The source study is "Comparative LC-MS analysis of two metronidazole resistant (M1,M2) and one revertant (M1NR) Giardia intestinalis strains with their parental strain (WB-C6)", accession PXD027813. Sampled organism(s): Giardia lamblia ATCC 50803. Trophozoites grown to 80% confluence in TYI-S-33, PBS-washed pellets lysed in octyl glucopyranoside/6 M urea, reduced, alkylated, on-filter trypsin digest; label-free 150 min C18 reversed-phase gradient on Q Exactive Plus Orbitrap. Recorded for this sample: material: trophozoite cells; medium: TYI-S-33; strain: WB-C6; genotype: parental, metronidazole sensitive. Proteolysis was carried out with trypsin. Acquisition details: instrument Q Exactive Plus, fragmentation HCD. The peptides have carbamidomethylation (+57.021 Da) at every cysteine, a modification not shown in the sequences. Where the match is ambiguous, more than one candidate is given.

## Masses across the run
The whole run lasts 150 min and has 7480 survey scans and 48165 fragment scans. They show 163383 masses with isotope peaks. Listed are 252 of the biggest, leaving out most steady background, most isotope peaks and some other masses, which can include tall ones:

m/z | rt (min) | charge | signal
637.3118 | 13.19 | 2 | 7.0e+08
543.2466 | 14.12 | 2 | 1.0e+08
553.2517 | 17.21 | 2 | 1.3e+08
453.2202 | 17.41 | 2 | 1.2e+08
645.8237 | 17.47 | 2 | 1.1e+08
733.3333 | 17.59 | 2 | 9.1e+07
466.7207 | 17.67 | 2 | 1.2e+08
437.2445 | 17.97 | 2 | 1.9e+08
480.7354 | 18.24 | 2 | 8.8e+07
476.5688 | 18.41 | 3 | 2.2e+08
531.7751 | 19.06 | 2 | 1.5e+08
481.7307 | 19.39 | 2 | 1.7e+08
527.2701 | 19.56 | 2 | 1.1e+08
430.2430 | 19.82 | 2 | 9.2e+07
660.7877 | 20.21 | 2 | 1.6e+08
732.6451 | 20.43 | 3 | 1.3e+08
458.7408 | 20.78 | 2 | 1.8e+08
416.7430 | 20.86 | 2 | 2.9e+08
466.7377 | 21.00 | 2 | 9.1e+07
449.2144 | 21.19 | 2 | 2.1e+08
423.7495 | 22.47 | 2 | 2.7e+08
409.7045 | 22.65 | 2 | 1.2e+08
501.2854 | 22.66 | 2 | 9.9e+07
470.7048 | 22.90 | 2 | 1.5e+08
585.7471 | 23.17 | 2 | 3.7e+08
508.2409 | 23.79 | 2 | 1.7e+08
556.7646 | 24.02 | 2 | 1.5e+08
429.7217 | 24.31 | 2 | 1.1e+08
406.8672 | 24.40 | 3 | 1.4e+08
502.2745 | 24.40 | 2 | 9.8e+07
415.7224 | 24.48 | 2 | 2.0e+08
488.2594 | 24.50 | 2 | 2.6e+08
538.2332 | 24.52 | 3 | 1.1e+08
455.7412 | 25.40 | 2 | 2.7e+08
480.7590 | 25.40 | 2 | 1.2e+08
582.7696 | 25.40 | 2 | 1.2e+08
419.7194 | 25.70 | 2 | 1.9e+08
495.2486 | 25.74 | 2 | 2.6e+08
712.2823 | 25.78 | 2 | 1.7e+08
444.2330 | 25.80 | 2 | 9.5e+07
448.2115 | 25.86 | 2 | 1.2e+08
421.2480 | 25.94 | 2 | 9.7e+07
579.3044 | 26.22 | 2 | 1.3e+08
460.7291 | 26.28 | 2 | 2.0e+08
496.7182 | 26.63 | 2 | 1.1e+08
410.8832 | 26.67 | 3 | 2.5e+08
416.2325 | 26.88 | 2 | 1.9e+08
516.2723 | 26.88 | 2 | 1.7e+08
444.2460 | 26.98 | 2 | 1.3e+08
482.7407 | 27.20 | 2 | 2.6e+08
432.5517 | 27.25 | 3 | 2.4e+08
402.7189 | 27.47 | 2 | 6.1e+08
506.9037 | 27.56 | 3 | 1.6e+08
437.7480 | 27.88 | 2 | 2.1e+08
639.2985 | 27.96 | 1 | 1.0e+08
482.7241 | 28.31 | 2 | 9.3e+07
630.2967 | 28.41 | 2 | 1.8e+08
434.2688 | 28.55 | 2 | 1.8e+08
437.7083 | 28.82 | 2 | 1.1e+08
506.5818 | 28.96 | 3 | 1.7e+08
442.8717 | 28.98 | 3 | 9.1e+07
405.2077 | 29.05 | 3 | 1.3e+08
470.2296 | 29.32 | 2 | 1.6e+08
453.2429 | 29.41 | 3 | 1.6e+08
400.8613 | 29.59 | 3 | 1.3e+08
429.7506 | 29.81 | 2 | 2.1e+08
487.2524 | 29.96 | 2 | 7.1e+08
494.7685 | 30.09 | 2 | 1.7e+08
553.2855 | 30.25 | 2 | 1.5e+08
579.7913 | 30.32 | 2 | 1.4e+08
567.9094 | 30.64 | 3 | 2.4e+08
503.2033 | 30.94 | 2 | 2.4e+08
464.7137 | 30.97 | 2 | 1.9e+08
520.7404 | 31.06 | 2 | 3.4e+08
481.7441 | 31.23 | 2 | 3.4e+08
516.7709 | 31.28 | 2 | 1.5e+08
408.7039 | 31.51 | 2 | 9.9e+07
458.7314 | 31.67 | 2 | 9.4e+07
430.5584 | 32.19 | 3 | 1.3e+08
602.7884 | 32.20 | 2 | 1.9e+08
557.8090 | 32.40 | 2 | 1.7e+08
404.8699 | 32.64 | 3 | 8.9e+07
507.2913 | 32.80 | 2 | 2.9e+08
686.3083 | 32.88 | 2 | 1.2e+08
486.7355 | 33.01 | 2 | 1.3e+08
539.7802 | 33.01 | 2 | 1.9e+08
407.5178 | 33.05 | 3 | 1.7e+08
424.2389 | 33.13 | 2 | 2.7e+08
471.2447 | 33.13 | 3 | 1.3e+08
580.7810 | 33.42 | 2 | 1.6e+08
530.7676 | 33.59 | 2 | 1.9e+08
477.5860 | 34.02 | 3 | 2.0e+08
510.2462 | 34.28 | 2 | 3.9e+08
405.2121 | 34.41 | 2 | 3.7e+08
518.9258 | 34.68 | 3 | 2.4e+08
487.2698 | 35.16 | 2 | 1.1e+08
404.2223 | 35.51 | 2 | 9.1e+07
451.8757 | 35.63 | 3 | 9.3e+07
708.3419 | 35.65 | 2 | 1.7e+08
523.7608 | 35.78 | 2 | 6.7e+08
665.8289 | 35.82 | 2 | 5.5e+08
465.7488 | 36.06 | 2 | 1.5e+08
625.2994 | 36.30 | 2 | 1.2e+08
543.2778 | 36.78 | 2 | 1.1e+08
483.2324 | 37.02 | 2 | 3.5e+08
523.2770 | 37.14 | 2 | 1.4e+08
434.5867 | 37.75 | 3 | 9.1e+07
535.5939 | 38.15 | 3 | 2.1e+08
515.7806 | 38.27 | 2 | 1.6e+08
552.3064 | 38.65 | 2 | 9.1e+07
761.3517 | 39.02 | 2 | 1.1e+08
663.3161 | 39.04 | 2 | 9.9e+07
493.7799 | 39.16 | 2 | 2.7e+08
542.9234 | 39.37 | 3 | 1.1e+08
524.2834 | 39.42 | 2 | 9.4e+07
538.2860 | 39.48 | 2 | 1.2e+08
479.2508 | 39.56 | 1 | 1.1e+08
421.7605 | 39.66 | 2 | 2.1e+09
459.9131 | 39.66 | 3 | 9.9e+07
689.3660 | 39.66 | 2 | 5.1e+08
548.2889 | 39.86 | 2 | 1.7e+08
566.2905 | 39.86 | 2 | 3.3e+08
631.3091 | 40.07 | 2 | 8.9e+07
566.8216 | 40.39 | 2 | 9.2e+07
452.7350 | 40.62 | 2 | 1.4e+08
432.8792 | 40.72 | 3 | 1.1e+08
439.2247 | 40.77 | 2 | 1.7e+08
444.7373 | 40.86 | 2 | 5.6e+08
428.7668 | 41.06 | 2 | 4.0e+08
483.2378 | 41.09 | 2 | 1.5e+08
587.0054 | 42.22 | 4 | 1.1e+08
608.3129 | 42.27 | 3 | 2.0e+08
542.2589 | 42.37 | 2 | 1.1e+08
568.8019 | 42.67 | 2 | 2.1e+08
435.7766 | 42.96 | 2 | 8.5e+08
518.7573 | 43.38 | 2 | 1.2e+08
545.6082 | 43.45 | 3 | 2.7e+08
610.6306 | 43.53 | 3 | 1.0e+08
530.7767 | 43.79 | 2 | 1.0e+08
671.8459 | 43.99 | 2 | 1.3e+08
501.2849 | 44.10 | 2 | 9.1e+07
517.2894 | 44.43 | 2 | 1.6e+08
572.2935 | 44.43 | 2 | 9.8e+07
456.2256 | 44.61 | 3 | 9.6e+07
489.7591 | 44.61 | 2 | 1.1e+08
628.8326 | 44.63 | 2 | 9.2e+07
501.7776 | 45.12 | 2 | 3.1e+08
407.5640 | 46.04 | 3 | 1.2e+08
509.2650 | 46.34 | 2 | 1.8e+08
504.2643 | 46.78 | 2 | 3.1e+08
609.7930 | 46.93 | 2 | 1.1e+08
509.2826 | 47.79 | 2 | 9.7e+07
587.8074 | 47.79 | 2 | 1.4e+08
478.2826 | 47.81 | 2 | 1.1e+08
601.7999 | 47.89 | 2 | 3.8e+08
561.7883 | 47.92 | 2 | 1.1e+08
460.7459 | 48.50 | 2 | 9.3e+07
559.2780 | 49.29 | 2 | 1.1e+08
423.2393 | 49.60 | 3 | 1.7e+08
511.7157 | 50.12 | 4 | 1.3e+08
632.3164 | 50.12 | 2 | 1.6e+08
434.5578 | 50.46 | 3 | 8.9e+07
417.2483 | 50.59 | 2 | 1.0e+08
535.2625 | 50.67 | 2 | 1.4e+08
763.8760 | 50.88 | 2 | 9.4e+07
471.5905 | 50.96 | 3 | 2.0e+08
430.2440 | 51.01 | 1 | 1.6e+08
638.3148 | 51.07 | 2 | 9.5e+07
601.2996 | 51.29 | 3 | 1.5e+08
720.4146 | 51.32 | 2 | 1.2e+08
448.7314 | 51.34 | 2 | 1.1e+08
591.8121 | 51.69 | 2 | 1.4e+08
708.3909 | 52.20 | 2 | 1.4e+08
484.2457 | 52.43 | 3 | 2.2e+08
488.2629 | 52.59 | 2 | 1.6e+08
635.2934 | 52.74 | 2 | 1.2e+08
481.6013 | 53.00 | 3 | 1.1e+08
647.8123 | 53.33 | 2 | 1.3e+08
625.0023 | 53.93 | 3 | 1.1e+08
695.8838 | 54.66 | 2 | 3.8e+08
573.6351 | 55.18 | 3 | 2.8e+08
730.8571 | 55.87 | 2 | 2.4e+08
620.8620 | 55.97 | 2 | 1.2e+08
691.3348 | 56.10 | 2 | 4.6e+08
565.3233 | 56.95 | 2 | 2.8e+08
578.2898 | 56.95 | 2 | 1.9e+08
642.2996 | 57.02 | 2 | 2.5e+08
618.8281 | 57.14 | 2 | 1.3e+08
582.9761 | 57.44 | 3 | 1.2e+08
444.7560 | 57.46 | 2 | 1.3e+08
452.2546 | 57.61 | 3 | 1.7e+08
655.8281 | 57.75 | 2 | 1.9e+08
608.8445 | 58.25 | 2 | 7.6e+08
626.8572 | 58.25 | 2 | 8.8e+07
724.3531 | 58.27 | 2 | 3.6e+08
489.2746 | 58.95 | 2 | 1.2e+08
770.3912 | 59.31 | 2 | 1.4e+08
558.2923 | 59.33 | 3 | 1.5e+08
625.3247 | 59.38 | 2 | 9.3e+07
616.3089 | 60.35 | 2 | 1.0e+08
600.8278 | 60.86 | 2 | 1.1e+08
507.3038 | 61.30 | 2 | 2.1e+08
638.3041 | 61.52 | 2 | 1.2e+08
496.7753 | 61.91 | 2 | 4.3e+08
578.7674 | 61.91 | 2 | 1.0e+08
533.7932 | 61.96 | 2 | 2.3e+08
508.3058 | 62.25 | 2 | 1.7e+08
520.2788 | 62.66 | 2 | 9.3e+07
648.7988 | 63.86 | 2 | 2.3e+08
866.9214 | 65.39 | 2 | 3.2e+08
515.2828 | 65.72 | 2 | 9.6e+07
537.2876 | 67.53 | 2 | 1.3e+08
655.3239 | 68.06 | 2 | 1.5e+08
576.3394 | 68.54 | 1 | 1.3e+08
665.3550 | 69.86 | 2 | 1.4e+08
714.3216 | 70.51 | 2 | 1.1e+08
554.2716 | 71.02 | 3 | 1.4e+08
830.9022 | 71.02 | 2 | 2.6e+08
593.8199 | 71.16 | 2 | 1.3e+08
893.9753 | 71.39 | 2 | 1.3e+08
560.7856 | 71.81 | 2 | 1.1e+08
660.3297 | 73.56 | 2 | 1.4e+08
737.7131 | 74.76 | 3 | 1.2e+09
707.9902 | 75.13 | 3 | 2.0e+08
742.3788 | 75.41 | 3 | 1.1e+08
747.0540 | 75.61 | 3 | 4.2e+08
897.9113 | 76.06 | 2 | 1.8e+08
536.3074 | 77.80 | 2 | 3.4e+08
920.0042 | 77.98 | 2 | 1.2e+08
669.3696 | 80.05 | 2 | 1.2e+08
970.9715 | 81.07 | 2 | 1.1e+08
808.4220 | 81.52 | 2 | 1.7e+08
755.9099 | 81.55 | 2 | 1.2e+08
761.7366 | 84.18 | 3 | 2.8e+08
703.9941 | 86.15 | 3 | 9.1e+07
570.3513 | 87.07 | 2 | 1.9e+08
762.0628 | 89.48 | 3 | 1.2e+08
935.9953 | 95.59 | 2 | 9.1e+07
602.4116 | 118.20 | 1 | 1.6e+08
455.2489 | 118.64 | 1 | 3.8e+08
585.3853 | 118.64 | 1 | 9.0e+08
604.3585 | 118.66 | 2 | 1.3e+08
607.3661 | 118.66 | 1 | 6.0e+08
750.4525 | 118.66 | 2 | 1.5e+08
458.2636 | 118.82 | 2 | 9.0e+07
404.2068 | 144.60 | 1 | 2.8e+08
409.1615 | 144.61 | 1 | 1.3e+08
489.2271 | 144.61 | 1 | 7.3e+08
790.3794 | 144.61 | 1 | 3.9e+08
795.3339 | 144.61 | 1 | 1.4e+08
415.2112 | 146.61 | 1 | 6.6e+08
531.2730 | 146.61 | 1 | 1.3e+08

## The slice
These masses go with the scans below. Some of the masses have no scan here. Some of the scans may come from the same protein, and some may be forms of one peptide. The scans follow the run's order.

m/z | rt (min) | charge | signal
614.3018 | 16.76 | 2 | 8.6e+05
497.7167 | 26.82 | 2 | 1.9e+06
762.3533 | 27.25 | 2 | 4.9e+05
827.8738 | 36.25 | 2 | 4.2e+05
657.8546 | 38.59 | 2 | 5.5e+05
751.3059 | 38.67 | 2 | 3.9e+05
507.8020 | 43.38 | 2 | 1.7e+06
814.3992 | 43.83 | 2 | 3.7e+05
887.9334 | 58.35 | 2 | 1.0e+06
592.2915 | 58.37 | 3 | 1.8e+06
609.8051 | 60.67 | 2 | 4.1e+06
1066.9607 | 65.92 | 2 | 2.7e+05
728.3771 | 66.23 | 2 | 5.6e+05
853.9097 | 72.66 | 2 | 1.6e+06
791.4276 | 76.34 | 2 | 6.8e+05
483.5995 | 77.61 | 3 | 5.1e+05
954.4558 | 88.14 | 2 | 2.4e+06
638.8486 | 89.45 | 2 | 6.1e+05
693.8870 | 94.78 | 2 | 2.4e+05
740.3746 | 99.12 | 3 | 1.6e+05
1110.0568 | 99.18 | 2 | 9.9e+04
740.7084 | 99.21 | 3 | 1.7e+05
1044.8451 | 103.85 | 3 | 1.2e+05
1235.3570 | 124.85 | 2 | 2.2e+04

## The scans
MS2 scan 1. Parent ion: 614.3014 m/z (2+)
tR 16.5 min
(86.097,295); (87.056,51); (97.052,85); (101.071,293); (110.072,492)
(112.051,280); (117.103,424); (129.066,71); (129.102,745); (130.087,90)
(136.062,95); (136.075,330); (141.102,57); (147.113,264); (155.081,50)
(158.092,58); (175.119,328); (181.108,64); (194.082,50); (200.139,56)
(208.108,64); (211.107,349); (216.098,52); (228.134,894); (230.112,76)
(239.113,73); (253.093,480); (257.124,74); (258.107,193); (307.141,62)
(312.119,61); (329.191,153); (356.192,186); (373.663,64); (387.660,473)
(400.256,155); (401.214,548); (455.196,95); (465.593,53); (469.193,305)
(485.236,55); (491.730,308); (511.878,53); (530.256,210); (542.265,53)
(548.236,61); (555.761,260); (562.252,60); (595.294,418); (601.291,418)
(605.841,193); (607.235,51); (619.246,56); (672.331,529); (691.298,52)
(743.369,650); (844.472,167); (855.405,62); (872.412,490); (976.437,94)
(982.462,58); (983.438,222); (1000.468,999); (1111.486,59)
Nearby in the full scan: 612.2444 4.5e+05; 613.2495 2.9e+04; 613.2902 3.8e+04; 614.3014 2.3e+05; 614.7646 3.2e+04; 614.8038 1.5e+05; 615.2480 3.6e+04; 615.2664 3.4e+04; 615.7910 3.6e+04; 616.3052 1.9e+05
Likeliest peptide: VQQEAAAEPER
Estimated confidence: 99%
Annotated peaks:
  101.071 Q immonium
  158.092 y1-NH3
  175.119 y1
  200.139 a2
  211.107 b2-NH3
  228.134 b2
  230.112 internal-QE-CO
  257.124 internal-QQ
  258.107 internal-QE
  356.192 b3
  401.214 y3
  485.236 b4
  491.730 y9-H2O++
  530.256 y4
  555.761 y10-H2O++
  601.291 y5
  672.331 y6
  743.369 y7
  872.412 y8
  982.462 y9-H2O
  983.438 y9-NH3
  1000.468 y9

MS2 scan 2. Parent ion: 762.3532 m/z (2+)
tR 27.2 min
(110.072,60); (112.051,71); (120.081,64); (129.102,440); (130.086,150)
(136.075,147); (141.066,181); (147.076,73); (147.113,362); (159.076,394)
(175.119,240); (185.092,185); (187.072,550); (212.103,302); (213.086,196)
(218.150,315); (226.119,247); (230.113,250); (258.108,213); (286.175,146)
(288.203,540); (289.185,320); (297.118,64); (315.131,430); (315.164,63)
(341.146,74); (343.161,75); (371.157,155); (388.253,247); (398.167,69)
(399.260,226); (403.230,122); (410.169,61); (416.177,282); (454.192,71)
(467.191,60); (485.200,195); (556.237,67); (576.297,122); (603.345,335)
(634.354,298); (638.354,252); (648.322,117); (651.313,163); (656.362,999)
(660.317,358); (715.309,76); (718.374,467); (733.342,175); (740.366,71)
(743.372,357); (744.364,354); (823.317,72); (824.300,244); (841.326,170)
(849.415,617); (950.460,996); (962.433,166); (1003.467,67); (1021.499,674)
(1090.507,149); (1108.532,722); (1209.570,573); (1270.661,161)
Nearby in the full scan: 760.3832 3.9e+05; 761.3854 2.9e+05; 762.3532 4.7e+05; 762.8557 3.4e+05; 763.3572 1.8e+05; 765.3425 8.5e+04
Likeliest peptide: GEQTSATMDSQVAAK
Estimated confidence: 99%
Annotated peaks:
  129.102 y1-H2O
  130.086 y1-NH3
  147.113 y1
  159.076 a2
  187.072 b2
  212.103 internal-QT-H2O
  218.150 y2
  230.113 internal-QT
  258.108 internal-EQ
  289.185 y3
  297.118 b3-H2O
  315.131 b3
  315.164 internal-SQV
  388.253 y4
  398.167 b4-H2O
  416.177 b4
  485.200 b5-H2O
  556.237 b6-H2O
  603.345 y6
  660.317 y13-H2O++
  718.374 y7
  849.415 y8
  950.460 y9
  1021.499 y10
  1108.532 y11
  1209.570 y12

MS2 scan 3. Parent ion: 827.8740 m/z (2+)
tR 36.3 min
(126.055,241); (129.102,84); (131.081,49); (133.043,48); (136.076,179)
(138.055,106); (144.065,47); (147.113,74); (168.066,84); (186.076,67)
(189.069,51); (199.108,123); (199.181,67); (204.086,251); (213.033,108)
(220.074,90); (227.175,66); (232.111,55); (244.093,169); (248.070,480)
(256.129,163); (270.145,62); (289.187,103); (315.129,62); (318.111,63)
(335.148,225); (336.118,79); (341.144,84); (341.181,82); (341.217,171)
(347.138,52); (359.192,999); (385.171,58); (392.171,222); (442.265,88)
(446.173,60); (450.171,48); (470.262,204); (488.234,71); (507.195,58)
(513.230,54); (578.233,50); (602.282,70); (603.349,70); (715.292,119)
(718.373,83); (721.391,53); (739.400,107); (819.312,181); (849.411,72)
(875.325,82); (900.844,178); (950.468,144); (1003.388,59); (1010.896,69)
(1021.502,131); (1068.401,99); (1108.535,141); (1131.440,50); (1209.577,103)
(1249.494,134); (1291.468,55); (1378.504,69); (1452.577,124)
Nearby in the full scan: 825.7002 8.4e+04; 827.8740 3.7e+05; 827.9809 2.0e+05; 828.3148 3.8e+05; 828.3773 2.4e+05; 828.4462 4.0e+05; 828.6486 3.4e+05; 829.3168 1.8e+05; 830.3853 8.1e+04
Against scan 2, this peptide measures about 131.04 Da heavier. Recurring here: that scan's y3, y6, y7, y8, y9, y10, y11 and y12. Moved by the same mass: scan 2's b2 to 318.111 (b3 here), b3 to 446.173 (b4 here).
Likeliest peptide: MGEQTSATMDSQVAAK
Estimated confidence: 99%
Annotated peaks:
  129.102 y1-H2O
  147.113 y1
  189.069 b2
  289.187 y3
  318.111 b3
  446.173 b4
  603.349 y6
  718.373 y7
  849.411 y8
  950.468 y9
  1021.502 y10
  1108.535 y11
  1209.577 y12
  1249.494 b12-H2O

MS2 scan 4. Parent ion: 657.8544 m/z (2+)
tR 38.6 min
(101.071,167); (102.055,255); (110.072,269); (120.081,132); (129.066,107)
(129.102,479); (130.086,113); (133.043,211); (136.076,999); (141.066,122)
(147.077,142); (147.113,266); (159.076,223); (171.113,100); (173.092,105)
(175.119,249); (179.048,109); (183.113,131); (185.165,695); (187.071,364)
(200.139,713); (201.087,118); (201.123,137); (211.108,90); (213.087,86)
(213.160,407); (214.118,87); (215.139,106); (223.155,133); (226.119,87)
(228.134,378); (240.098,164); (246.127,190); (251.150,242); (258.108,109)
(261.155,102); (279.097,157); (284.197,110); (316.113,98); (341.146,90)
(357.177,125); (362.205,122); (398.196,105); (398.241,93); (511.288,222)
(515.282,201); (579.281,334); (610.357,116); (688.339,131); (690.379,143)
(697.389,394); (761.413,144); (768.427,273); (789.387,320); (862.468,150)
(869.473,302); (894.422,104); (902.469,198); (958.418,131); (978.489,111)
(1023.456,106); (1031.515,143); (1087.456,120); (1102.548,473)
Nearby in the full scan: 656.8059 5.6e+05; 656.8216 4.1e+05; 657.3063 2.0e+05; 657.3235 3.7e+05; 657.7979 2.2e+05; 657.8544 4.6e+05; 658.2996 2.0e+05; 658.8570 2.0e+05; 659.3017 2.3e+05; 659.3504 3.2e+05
Likeliest peptide: IVAELTQEQQR
Estimated confidence: 99%
Annotated peaks:
  101.071 Q immonium
  102.055 E immonium
  175.119 y1
  185.165 a2
  213.160 b2
  284.197 b3
  688.339 y5
  789.387 y6
  902.469 y7
  1031.515 y8
  1102.548 y9

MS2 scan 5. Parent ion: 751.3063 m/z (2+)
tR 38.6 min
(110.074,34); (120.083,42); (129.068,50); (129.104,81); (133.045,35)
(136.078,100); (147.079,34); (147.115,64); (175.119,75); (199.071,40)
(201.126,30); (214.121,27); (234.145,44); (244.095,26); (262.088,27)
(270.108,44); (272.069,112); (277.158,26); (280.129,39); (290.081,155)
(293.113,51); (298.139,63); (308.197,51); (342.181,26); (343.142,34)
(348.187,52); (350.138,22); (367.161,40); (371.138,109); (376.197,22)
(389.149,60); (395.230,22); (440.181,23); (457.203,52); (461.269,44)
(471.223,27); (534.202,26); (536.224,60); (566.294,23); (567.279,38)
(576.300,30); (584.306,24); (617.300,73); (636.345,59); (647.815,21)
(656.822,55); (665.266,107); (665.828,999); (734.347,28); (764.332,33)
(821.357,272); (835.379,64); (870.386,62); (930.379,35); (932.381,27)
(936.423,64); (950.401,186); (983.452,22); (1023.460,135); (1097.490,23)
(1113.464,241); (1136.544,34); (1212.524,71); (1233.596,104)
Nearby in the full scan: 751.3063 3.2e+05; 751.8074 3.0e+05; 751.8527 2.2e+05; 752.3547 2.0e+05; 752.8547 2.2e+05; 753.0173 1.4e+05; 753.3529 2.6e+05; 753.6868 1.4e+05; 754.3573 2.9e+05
Likeliest peptide: ECVYEGVECNSR
Estimated confidence: 99%
Annotated peaks:
  136.078 Y immonium
  175.119 y1
  262.088 a2
  272.069 b2-H2O
  290.081 b2
  350.138 internal-YEG
  371.138 b3-H2O
  376.197 y3
  389.149 b3
  534.202 b4-H2O
  536.224 y4
  665.266 y5
  764.332 y6
  821.357 y7
  932.381 y8-H2O
  950.401 y8
  1113.464 y9
  1212.524 y10
Probable second peptide in the scan: GDPPLSTGSDDINSK (2+, m/z 751.85): y2 234.145, b3 270.108, y3 348.187, b4 367.161, y4 461.269, b6 567.279, y5 576.300, y8 835.379, y9 936.423, y10 1023.460, y11 1136.544, y12 1233.596

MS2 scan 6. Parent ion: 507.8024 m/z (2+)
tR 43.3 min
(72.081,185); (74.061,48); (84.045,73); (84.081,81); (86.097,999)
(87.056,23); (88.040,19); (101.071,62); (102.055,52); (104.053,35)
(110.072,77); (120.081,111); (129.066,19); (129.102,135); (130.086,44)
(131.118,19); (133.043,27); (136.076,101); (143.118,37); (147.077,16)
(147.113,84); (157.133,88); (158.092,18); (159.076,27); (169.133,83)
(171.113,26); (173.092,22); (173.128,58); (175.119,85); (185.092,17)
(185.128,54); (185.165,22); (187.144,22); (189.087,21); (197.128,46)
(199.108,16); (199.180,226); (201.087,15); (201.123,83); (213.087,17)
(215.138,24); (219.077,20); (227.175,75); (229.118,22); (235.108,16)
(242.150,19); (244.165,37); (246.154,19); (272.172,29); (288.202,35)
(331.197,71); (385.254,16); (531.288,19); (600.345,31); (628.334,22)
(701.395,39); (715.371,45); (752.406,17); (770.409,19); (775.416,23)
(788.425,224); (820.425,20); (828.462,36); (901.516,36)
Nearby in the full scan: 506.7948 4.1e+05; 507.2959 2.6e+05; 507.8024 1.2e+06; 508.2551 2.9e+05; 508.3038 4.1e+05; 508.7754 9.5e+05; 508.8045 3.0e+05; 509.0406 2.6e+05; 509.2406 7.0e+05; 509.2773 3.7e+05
Likeliest peptide: ILSTGTLGPR
Estimated confidence: 80%
Annotated peaks:
  74.061 T immonium
  86.097 L/I immonium
  143.118 internal-LG-CO
  158.092 y1-NH3
  159.076 internal-TG
  171.113 internal-LG
  173.128 internal-LS-CO
  175.119 y1
  187.144 internal-TL-CO
  189.087 internal-ST
  197.128 internal-TL-H2O
  199.180 a2
  201.123 internal-LS
  215.138 internal-TL
  227.175 b2
  272.172 y2
  600.345 y6
  701.395 y7
  770.409 y8-H2O
  788.425 y8
  901.516 y9

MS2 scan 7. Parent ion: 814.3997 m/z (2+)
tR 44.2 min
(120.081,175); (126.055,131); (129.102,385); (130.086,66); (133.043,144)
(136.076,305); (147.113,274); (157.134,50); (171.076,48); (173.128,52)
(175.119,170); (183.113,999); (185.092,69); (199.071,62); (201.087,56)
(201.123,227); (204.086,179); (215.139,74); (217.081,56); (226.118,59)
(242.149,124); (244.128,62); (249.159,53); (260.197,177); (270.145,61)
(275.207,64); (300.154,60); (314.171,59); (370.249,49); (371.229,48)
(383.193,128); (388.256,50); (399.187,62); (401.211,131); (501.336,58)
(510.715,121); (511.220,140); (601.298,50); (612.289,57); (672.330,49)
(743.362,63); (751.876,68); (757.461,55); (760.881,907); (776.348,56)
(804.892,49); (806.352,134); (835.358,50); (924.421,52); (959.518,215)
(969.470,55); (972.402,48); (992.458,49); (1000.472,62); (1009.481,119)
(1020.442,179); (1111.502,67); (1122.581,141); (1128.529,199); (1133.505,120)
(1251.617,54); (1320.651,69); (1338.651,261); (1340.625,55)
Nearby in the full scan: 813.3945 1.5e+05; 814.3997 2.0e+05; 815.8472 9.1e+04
Compared with scan 1, the neutral mass is about 400.20 Da heavier. Recurring here: that scan's y1, y5, y6, y7 and y9.
Likeliest peptide: ADLTVQQEAAAEPER
Estimated confidence: 90%
Annotated peaks:
  175.119 y1
  300.154 b3
  383.193 b4-H2O
  401.211 b4
  601.298 y5
  672.330 y6
  743.362 y7
  1000.472 y9
  1009.481 b10-H2O
  1111.502 y10-NH3
  1128.529 y10

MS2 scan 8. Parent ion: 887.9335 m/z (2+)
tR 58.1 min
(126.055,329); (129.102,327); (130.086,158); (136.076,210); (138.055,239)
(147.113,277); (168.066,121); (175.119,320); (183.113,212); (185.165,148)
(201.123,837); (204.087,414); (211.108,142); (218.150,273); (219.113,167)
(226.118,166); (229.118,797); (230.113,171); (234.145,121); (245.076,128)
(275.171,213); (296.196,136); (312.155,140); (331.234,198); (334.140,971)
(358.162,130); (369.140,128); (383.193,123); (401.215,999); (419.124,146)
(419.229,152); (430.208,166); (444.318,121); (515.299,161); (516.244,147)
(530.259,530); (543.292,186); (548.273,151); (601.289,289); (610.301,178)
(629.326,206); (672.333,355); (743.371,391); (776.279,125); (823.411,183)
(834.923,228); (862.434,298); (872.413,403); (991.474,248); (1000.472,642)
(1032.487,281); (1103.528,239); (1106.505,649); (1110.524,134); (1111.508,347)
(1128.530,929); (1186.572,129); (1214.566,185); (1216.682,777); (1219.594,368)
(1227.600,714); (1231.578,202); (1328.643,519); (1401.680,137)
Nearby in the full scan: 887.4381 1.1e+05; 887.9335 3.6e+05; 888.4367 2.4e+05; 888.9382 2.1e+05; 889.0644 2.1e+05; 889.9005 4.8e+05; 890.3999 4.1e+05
Compared with scan 7, the neutral mass is about 147.07 Da heavier. The peaks in common include scan 7's y1, y5, y6, y7, y9 and y10. Shifted by that mass: scan 7's b4 to 548.273 (b5 here).
Likeliest peptide: FADLTVQQEAAAEPER
Estimated confidence: 99%
Annotated peaks:
  175.119 y1
  183.113 internal-TV-H2O
  201.123 internal-TV
  219.113 b2
  229.118 internal-DL
  334.140 b3
  401.215 y3
  530.259 y4
  548.273 b5
  601.289 y5
  629.326 b6-H2O
  672.333 y6
  743.371 y7
  872.413 y8
  1000.472 y9
  1103.528 b10
  1110.524 y10-H2O
  1111.508 y10-NH3
  1128.530 y10
  1227.600 y11
  1328.643 y12

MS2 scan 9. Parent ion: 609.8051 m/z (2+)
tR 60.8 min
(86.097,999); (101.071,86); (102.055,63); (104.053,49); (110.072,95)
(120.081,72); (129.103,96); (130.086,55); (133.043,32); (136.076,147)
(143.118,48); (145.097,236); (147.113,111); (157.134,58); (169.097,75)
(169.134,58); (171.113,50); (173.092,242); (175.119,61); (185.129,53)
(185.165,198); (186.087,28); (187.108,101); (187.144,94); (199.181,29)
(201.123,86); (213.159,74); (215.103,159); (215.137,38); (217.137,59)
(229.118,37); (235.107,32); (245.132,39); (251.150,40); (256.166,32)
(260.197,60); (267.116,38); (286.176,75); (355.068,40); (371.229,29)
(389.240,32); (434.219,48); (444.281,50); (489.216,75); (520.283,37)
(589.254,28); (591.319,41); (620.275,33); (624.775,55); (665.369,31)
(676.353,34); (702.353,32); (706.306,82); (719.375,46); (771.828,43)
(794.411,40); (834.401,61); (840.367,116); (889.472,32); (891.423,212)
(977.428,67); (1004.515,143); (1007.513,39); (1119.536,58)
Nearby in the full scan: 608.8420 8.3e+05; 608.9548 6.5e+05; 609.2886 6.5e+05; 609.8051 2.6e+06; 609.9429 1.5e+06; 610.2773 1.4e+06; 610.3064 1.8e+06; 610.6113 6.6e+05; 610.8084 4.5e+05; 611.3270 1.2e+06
Likeliest peptide: VDLGDQAMELK
Estimated confidence: 99%
Annotated peaks:
  86.097 L/I immonium
  101.071 Q immonium
  102.055 E immonium
  104.053 M immonium
  129.103 y1-H2O
  130.086 y1-NH3
  143.118 internal-LG-CO
  147.113 y1
  171.113 internal-LG
  187.108 a2
  201.123 internal-DL-CO
  215.103 b2
  229.118 internal-DL
  260.197 y2
  371.229 y3-H2O
  389.240 y3
  520.283 y4
  591.319 y5
  702.353 y6-NH3
  719.375 y6
  834.401 y7
  891.423 y8
  1004.515 y9
  1119.536 y10
Probable second peptide in the scan: TALMYAAEHGYADCVR (3+, m/z 609.94): b2 173.092, y1 175.119, b3 286.176, y3 434.219, y7 840.367, y8 977.428

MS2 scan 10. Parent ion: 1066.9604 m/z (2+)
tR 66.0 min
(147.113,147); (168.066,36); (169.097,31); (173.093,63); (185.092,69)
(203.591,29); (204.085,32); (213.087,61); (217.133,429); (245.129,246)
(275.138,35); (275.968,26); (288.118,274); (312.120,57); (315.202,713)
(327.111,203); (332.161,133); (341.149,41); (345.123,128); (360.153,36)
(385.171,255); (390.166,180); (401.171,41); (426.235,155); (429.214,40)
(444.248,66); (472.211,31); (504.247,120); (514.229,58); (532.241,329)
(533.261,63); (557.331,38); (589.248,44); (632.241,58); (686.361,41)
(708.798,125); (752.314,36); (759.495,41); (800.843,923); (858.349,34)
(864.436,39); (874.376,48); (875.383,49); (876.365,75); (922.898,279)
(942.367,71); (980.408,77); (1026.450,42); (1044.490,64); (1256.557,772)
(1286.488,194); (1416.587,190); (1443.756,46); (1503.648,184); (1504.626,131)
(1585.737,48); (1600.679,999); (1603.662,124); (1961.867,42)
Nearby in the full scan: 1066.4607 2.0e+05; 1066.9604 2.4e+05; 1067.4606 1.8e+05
Likeliest peptide: TADPFPSCPDQDDELEPAK as its M+1 isotope
Estimated confidence: 99%
Annotated peaks:
  147.113 y1
  169.097 internal-PA
  173.093 b2
  185.092 internal-PS
  213.087 internal-DP
  217.133 internal-PF-CO
  245.129 internal-PF
  288.118 b3
  315.202 y3
  327.111 internal-PSC-H2O
  332.161 internal-FPS
  345.123 internal-PSC
  360.153 internal-DPF
  385.171 b4
  426.235 y4-H2O
  429.214 internal-PFPS
  444.248 y4
  504.247 a5
  514.229 b5-H2O
  532.241 b5
  557.331 y5
  686.361 y6
  708.798 y12++
  752.314 y13++
  800.843 y14++
  858.349 b8-H2O
  874.376 y15++
  876.365 b8
  922.898 y16++
  980.408 y17++
  1044.490 y9
  1256.557 y11
  1416.587 y12
  1503.648 y13
  1600.679 y14

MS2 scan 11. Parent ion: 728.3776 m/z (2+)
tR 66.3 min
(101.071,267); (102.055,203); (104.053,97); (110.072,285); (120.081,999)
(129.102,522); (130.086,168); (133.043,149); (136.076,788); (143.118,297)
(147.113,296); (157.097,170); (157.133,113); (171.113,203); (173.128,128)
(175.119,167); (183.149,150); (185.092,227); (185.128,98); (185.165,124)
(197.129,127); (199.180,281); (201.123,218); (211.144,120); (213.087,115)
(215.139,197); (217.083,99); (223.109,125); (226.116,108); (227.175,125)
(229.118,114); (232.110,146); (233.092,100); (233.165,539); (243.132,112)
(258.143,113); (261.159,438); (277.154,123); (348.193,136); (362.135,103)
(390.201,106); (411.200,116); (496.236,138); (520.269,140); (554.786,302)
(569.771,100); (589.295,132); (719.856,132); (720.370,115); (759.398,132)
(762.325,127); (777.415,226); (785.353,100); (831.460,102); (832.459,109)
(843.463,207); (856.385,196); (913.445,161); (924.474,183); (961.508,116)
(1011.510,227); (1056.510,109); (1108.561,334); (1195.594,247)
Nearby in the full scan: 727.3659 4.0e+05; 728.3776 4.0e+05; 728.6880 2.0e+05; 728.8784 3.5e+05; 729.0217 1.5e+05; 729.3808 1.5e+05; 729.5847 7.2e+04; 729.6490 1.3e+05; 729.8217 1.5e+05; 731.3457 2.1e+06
Likeliest peptide: IFSPSFGTVTGTNK
Estimated confidence: 99%
Annotated peaks:
  120.081 F immonium
  129.102 y1-H2O
  130.086 y1-NH3
  147.113 y1
  233.165 a2
  258.143 internal-GTV
  261.159 b2
  348.193 b3
  520.269 y5
  554.786 y11++
  589.295 y12-H2O++
  719.856 parent-NH3++
  759.398 y8-H2O
  777.415 y8
  924.474 y9
  1011.510 y10
  1108.561 y11
  1195.594 b12

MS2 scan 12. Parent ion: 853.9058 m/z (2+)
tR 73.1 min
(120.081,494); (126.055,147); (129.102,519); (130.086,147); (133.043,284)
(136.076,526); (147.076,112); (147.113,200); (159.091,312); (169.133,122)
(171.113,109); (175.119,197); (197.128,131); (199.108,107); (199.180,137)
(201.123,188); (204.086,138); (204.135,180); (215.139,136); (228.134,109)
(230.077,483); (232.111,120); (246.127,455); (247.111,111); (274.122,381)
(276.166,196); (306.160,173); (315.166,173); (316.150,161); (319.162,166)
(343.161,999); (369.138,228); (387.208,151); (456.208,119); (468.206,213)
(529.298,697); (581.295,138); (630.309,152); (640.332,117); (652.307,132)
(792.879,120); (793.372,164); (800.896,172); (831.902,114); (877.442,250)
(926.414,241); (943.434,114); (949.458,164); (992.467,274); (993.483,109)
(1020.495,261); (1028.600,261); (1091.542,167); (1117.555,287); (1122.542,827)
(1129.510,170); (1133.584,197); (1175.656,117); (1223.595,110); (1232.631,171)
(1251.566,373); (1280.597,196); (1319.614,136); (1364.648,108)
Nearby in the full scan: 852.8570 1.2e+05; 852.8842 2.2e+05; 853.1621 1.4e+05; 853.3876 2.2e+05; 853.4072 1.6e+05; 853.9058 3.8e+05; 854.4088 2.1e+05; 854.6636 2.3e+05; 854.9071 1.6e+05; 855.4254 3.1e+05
Likeliest peptide: NDLICVDGYQPIDGK
Estimated confidence: 99%
Annotated peaks:
  129.102 y1-H2O
  130.086 y1-NH3
  133.043 C(cam) immonium
  136.076 Y immonium
  147.113 y1
  204.135 y2
  230.077 b2
  315.166 a3
  319.162 y3
  343.161 b3
  387.208 internal-LIC
  529.298 y5
  640.332 y6-NH3
  877.442 y8
  992.467 y9
  1091.542 y10
  1251.566 y11
  1364.648 y12

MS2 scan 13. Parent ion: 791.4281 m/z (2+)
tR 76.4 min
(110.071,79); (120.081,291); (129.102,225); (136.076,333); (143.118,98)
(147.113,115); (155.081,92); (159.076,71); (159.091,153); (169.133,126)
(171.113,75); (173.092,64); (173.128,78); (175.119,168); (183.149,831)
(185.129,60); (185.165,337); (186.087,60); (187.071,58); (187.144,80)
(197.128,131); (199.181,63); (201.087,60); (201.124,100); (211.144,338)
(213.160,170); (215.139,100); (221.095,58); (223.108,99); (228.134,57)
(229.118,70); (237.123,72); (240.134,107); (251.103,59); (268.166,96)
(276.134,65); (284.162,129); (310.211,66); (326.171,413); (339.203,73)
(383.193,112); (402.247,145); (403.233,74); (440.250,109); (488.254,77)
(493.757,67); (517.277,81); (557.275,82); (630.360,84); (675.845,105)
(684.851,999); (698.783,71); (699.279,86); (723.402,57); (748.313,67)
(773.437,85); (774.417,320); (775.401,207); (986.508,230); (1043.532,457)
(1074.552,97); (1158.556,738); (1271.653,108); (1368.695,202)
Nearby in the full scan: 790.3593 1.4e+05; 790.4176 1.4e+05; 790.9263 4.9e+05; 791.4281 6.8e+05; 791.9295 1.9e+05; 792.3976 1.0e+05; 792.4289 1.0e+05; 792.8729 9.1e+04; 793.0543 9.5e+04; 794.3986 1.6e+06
Likeliest peptide: VIPIDGPVCLDVQR as its M+1 isotope
Estimated confidence: 99%
Annotated peaks:
  175.119 y1
  185.165 a2
  213.160 b2
  310.211 b3
  326.171 internal-PID
  383.193 internal-PIDG
  402.247 y3
  493.757 y8++
  517.277 y4
  630.360 y5
  675.845 y12-H2O++
  684.851 y12++
  986.508 y8
  1043.532 y9
  1158.556 y10
  1368.695 y12

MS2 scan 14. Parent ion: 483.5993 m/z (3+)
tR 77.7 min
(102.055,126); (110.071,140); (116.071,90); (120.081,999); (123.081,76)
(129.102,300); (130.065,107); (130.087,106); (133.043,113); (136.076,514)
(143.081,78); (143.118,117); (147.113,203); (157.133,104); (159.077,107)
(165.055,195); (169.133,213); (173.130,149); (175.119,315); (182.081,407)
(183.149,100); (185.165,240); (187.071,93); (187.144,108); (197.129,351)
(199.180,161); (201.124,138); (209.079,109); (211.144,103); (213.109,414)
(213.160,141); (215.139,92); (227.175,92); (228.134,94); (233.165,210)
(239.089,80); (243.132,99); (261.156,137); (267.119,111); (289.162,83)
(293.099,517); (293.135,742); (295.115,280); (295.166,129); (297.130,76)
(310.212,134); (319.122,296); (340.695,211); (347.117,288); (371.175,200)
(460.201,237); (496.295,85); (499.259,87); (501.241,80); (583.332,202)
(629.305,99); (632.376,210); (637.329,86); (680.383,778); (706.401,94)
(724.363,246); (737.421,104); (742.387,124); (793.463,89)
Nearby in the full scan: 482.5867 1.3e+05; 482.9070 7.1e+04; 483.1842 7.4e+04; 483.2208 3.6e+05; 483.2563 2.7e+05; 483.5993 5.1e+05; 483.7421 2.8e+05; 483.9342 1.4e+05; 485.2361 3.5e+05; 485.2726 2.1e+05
Likeliest peptide: CWLPVLPSAHLR
Estimated confidence: 99%
Annotated peaks:
  110.071 H immonium
  133.043 a1
  175.119 y1
  310.212 internal-LPV
  319.122 a2
  340.695 y6++
  347.117 b2
  460.201 b3
  496.295 y4
  583.332 y5
  680.383 y6
  793.463 y7

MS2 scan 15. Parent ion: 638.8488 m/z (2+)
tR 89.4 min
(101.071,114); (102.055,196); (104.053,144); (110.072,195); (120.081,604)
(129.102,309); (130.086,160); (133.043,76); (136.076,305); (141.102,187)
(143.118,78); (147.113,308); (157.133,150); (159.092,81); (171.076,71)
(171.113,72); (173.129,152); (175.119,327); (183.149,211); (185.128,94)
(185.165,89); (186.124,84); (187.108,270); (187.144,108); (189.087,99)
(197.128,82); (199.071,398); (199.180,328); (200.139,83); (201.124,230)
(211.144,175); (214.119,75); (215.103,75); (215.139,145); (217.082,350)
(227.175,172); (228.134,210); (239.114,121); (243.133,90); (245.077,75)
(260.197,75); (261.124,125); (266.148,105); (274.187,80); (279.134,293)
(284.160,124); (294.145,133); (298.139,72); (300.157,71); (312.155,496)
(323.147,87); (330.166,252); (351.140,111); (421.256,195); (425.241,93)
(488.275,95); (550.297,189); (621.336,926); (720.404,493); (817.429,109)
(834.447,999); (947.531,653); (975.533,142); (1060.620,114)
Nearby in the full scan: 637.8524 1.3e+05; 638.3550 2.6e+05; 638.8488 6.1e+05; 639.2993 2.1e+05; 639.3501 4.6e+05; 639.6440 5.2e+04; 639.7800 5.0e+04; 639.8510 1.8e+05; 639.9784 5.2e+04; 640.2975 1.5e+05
Likeliest peptide: ESILNVAEFVR
Estimated confidence: 99%
Annotated peaks:
  102.055 a1
  120.081 F immonium
  143.118 internal-VA-CO
  171.113 internal-VA
  173.129 internal-SI-CO
  175.119 y1
  186.124 internal-NV-CO
  189.087 a2
  199.071 b2-H2O
  199.180 internal-IL-CO
  200.139 internal-LN-CO
  201.124 internal-SI
  214.119 internal-NV
  217.082 b2
  227.175 internal-IL
  228.134 internal-LN
  274.187 y2
  300.157 internal-VAE
  312.155 b3-H2O
  330.166 b3
  421.256 y3
  425.241 b4-H2O
  550.297 y4
  621.336 y5
  720.404 y6
  834.447 y7
  947.531 y8
  1060.620 y9

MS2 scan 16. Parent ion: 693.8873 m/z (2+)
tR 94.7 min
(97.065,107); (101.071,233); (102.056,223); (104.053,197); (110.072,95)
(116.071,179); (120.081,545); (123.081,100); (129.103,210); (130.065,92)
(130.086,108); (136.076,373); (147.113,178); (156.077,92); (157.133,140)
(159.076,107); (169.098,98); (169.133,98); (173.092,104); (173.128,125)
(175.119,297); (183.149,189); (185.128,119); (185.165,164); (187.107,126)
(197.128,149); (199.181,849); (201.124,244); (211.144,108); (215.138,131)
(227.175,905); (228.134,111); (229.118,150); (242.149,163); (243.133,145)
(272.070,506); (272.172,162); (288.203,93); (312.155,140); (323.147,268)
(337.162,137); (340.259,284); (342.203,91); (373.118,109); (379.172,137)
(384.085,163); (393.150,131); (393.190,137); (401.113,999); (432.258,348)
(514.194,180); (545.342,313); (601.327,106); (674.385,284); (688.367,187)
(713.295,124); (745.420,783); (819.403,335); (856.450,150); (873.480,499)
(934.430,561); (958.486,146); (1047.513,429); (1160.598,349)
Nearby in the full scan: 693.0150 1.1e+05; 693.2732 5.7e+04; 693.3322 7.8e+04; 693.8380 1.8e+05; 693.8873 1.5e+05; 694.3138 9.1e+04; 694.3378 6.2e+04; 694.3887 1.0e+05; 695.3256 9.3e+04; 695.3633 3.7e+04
Likeliest peptide: ILLLDMSSELPR
Estimated confidence: 99%
Annotated peaks:
  102.056 E immonium
  104.053 M immonium
  175.119 y1
  199.181 a2
  227.175 b2
  272.172 y2
  340.259 b3
  342.203 internal-LLD
  601.327 y5
  688.367 y6
  819.403 y7
  873.480 b8
  934.430 y8
  1047.513 y9
  1160.598 y10

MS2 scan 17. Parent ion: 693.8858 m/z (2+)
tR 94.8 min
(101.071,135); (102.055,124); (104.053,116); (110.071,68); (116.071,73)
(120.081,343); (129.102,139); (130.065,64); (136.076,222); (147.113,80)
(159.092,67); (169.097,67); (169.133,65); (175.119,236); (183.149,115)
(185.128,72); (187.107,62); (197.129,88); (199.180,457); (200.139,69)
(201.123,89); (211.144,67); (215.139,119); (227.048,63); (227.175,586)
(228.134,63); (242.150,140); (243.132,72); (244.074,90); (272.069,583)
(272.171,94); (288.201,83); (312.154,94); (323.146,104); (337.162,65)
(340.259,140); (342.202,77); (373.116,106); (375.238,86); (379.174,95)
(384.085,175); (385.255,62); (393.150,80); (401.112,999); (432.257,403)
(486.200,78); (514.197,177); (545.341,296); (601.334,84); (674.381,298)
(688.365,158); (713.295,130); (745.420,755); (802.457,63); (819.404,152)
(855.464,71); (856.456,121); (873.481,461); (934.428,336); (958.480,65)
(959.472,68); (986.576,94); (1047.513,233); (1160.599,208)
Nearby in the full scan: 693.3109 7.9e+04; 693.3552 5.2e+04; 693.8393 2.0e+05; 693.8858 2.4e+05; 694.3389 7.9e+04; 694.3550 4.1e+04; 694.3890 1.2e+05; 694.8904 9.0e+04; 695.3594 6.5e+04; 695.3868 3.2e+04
The same precursor as scan 16 and at about the same time. Recurring here: that scan's y1, y2, y5, y6, y7, y8, y9 and y10.
Likeliest peptide: ILLLDMSSELPR
Estimated confidence: 99%
Annotated peaks:
  102.055 E immonium
  104.053 M immonium
  175.119 y1
  199.180 a2
  227.175 b2
  272.171 y2
  340.259 b3
  342.202 internal-LLD
  385.255 y3
  601.334 y5
  688.365 y6
  819.404 y7
  855.464 b8-H2O
  873.481 b8
  934.428 y8
  1047.513 y9
  1160.599 y10

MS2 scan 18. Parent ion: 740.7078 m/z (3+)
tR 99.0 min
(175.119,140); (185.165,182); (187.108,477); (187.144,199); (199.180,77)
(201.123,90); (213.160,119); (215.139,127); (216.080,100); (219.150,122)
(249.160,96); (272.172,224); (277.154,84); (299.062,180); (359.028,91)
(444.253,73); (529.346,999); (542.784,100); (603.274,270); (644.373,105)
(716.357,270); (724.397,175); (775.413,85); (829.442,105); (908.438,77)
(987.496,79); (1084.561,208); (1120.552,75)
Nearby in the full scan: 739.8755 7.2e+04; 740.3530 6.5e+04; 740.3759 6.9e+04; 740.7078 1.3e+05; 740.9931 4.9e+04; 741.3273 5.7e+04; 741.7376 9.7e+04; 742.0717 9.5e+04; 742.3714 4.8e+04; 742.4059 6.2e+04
Likeliest peptide: LVTIDFTDETPGTLLSDEPR as its M+1 isotope
Estimated confidence: 90%
Annotated peaks:
  175.119 y1
  185.165 a2
  213.160 b2
  272.172 y2
  542.784 y10++
  603.274 y5
  716.357 y6
  829.442 y7
  1084.561 y10

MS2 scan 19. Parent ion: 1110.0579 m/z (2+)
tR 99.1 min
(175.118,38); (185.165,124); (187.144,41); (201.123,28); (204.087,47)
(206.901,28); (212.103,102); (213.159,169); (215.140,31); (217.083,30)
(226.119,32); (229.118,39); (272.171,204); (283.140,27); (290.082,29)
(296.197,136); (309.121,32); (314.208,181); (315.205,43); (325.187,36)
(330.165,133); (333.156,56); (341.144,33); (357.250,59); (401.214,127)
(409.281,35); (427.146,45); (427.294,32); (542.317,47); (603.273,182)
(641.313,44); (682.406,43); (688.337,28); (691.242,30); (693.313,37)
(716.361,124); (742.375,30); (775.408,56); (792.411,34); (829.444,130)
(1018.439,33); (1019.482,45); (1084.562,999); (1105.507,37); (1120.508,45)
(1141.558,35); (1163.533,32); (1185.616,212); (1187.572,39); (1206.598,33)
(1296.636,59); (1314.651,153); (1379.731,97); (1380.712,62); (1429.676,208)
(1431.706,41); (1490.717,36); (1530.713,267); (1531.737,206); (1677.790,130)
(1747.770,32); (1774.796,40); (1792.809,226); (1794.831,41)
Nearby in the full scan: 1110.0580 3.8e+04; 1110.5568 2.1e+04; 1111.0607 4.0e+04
Likeliest peptide: LVTIDFTDETPGTLLSDEPR
Estimated confidence: 99%
Annotated peaks:
  175.118 y1
  185.165 a2
  187.144 internal-TI-CO
  201.123 internal-VT
  213.159 b2
  215.140 internal-TI
  217.083 internal-TD
  229.118 internal-ID
  272.171 y2
  296.197 b3-H2O
  314.208 b3
  330.165 internal-TID
  401.214 y3
  409.281 b4-H2O
  427.294 b4
  542.317 b5
  603.273 y5
  716.361 y6
  829.444 y7
  1084.562 y10
  1185.616 y11
  1296.636 y12-H2O
  1314.651 y12
  1429.676 y13
  1530.713 y14
  1677.790 y15
  1774.796 y16-H2O
  1792.809 y16

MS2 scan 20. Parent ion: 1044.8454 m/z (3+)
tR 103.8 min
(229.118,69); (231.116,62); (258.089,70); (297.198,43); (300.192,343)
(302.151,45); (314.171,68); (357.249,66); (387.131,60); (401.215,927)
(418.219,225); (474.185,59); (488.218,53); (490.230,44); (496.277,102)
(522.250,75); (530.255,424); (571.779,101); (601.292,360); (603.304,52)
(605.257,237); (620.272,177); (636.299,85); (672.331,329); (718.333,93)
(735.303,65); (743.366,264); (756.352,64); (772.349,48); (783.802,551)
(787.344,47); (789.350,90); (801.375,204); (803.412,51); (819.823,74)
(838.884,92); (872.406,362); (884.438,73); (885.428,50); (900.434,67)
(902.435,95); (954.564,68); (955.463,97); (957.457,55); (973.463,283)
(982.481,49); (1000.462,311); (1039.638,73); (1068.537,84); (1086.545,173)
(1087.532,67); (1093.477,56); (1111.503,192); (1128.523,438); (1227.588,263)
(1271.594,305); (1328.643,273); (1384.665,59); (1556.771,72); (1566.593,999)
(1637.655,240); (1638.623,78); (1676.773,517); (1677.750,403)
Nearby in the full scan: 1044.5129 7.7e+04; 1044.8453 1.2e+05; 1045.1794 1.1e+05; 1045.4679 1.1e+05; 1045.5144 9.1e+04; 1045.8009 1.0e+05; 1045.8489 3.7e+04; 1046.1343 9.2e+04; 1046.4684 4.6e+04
Likeliest peptide: EIAMEQSIALPSSFADLTVQQEAAAEPER as its M+1 isotope
Estimated confidence: 99%
Annotated peaks:
  229.118 internal-DL
  314.171 b3
  401.215 y3
  490.230 internal-PSSFA
  530.255 y4
  601.292 y5
  605.257 internal-PSSFAD
  672.331 y6
  743.366 y7
  789.350 b7
  872.406 y8
  902.435 b8
  955.463 b9-H2O
  973.463 b9
  1000.462 y9
  1068.537 b10-H2O
  1086.545 b10
  1111.503 y10-NH3
  1128.523 y10
  1227.588 y11
  1328.643 y12
  1556.771 y14

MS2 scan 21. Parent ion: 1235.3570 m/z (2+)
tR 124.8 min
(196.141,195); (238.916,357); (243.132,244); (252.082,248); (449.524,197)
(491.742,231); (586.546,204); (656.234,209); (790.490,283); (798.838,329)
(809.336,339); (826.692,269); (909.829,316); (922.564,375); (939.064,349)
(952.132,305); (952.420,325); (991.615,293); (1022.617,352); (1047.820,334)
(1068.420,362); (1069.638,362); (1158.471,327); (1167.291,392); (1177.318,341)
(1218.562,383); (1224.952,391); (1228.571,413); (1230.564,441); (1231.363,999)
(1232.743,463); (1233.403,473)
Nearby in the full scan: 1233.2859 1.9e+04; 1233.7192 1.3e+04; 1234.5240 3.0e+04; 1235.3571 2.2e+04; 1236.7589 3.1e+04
Likeliest peptide: no peptide assigned

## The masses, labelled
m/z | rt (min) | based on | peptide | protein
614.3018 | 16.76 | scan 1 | VQQEAAAEPER | Vacuolar protein sorting 46b (A8BRZ0)
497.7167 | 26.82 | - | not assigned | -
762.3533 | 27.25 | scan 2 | GEQTSATMDSQVAAK | Vacuolar protein sorting 46b (A8BRZ0)
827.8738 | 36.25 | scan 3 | MGEQTSATMDSQVAAK | Vacuolar protein sorting 46b (A8BRZ0)
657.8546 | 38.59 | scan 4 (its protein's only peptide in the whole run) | IVAELTQEQQR | HECT-type E3 ubiquitin transferase (A8BLR8) (rests on one peptide)
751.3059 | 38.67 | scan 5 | ECVYEGVECNSR | Neurogenic locus notch-like protein (A8BVL6)
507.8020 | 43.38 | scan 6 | ILSTGTLGPR (uncertain) | Uncharacterized protein (A0A644F4A6), if the peptide is right
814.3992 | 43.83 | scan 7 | ADLTVQQEAAAEPER | Vacuolar protein sorting 46b (A8BRZ0)
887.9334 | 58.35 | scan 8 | FADLTVQQEAAAEPER | Vacuolar protein sorting 46b (A8BRZ0)
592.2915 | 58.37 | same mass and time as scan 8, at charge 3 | FADLTVQQEAAAEPER | Vacuolar protein sorting 46b (A8BRZ0)
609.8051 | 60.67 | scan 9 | VDLGDQAMELK | Vacuolar protein sorting 46b (A8BRZ0)
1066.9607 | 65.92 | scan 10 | TADPFPSCPDQDDELEPAK as its M+1 isotope | Uncharacterized protein (A0A644F4A6)
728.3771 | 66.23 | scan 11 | IFSPSFGTVTGTNK | Uncharacterized protein (A0A644F4A6)
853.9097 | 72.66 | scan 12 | NDLICVDGYQPIDGK | Neurogenic locus notch-like protein (A8BVL6)
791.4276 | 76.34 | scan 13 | VIPIDGPVCLDVQR as its M+1 isotope | Uncharacterized protein (A0A644F4A6)
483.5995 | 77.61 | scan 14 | CWLPVLPSAHLR | Uncharacterized protein (A0A644F4A6)
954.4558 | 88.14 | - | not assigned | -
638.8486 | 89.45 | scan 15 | ESILNVAEFVR | Uncharacterized protein (A0A644F4A6)
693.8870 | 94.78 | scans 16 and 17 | ILLLDMSSELPR | Uncharacterized protein (A0A644F4A6)
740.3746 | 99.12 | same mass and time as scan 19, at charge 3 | LVTIDFTDETPGTLLSDEPR | Uncharacterized protein (A0A644F4A6)
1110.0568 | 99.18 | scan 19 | LVTIDFTDETPGTLLSDEPR | Uncharacterized protein (A0A644F4A6)
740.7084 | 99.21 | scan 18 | LVTIDFTDETPGTLLSDEPR as its M+1 isotope | Uncharacterized protein (A0A644F4A6)
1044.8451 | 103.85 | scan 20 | EIAMEQSIALPSSFADLTVQQEAAAEPER as its M+1 isotope | Vacuolar protein sorting 46b (A8BRZ0)
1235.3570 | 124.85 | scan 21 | not assigned | -

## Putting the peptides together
- Scans 1, 2, 3, 7, 8, 9 and 20: 7 peptides of Vacuolar protein sorting 46b (GL50803_0024947, A8BRZ0). These scans cover residues 4-14, 138-153 and 157-185 of its 190 residues.
- Scans 5 and 12: 2 peptides of Neurogenic locus notch-like protein (GL50803_0092495, A8BVL6). These scans cover residues 71-82 and 605-619 of its 1093 residues.
- Scans 10, 11, 13, 14, 15, 16, 17, 18 and 19: 7 peptides of Uncharacterized protein (GL50803_0060562, A0A644F4A6). These scans cover residues 18-28, 183-194, 689-702, 863-881, 1011-1030, 1382-1395 and 2036-2047 of its 2109 residues. Scan 6 may belong here too.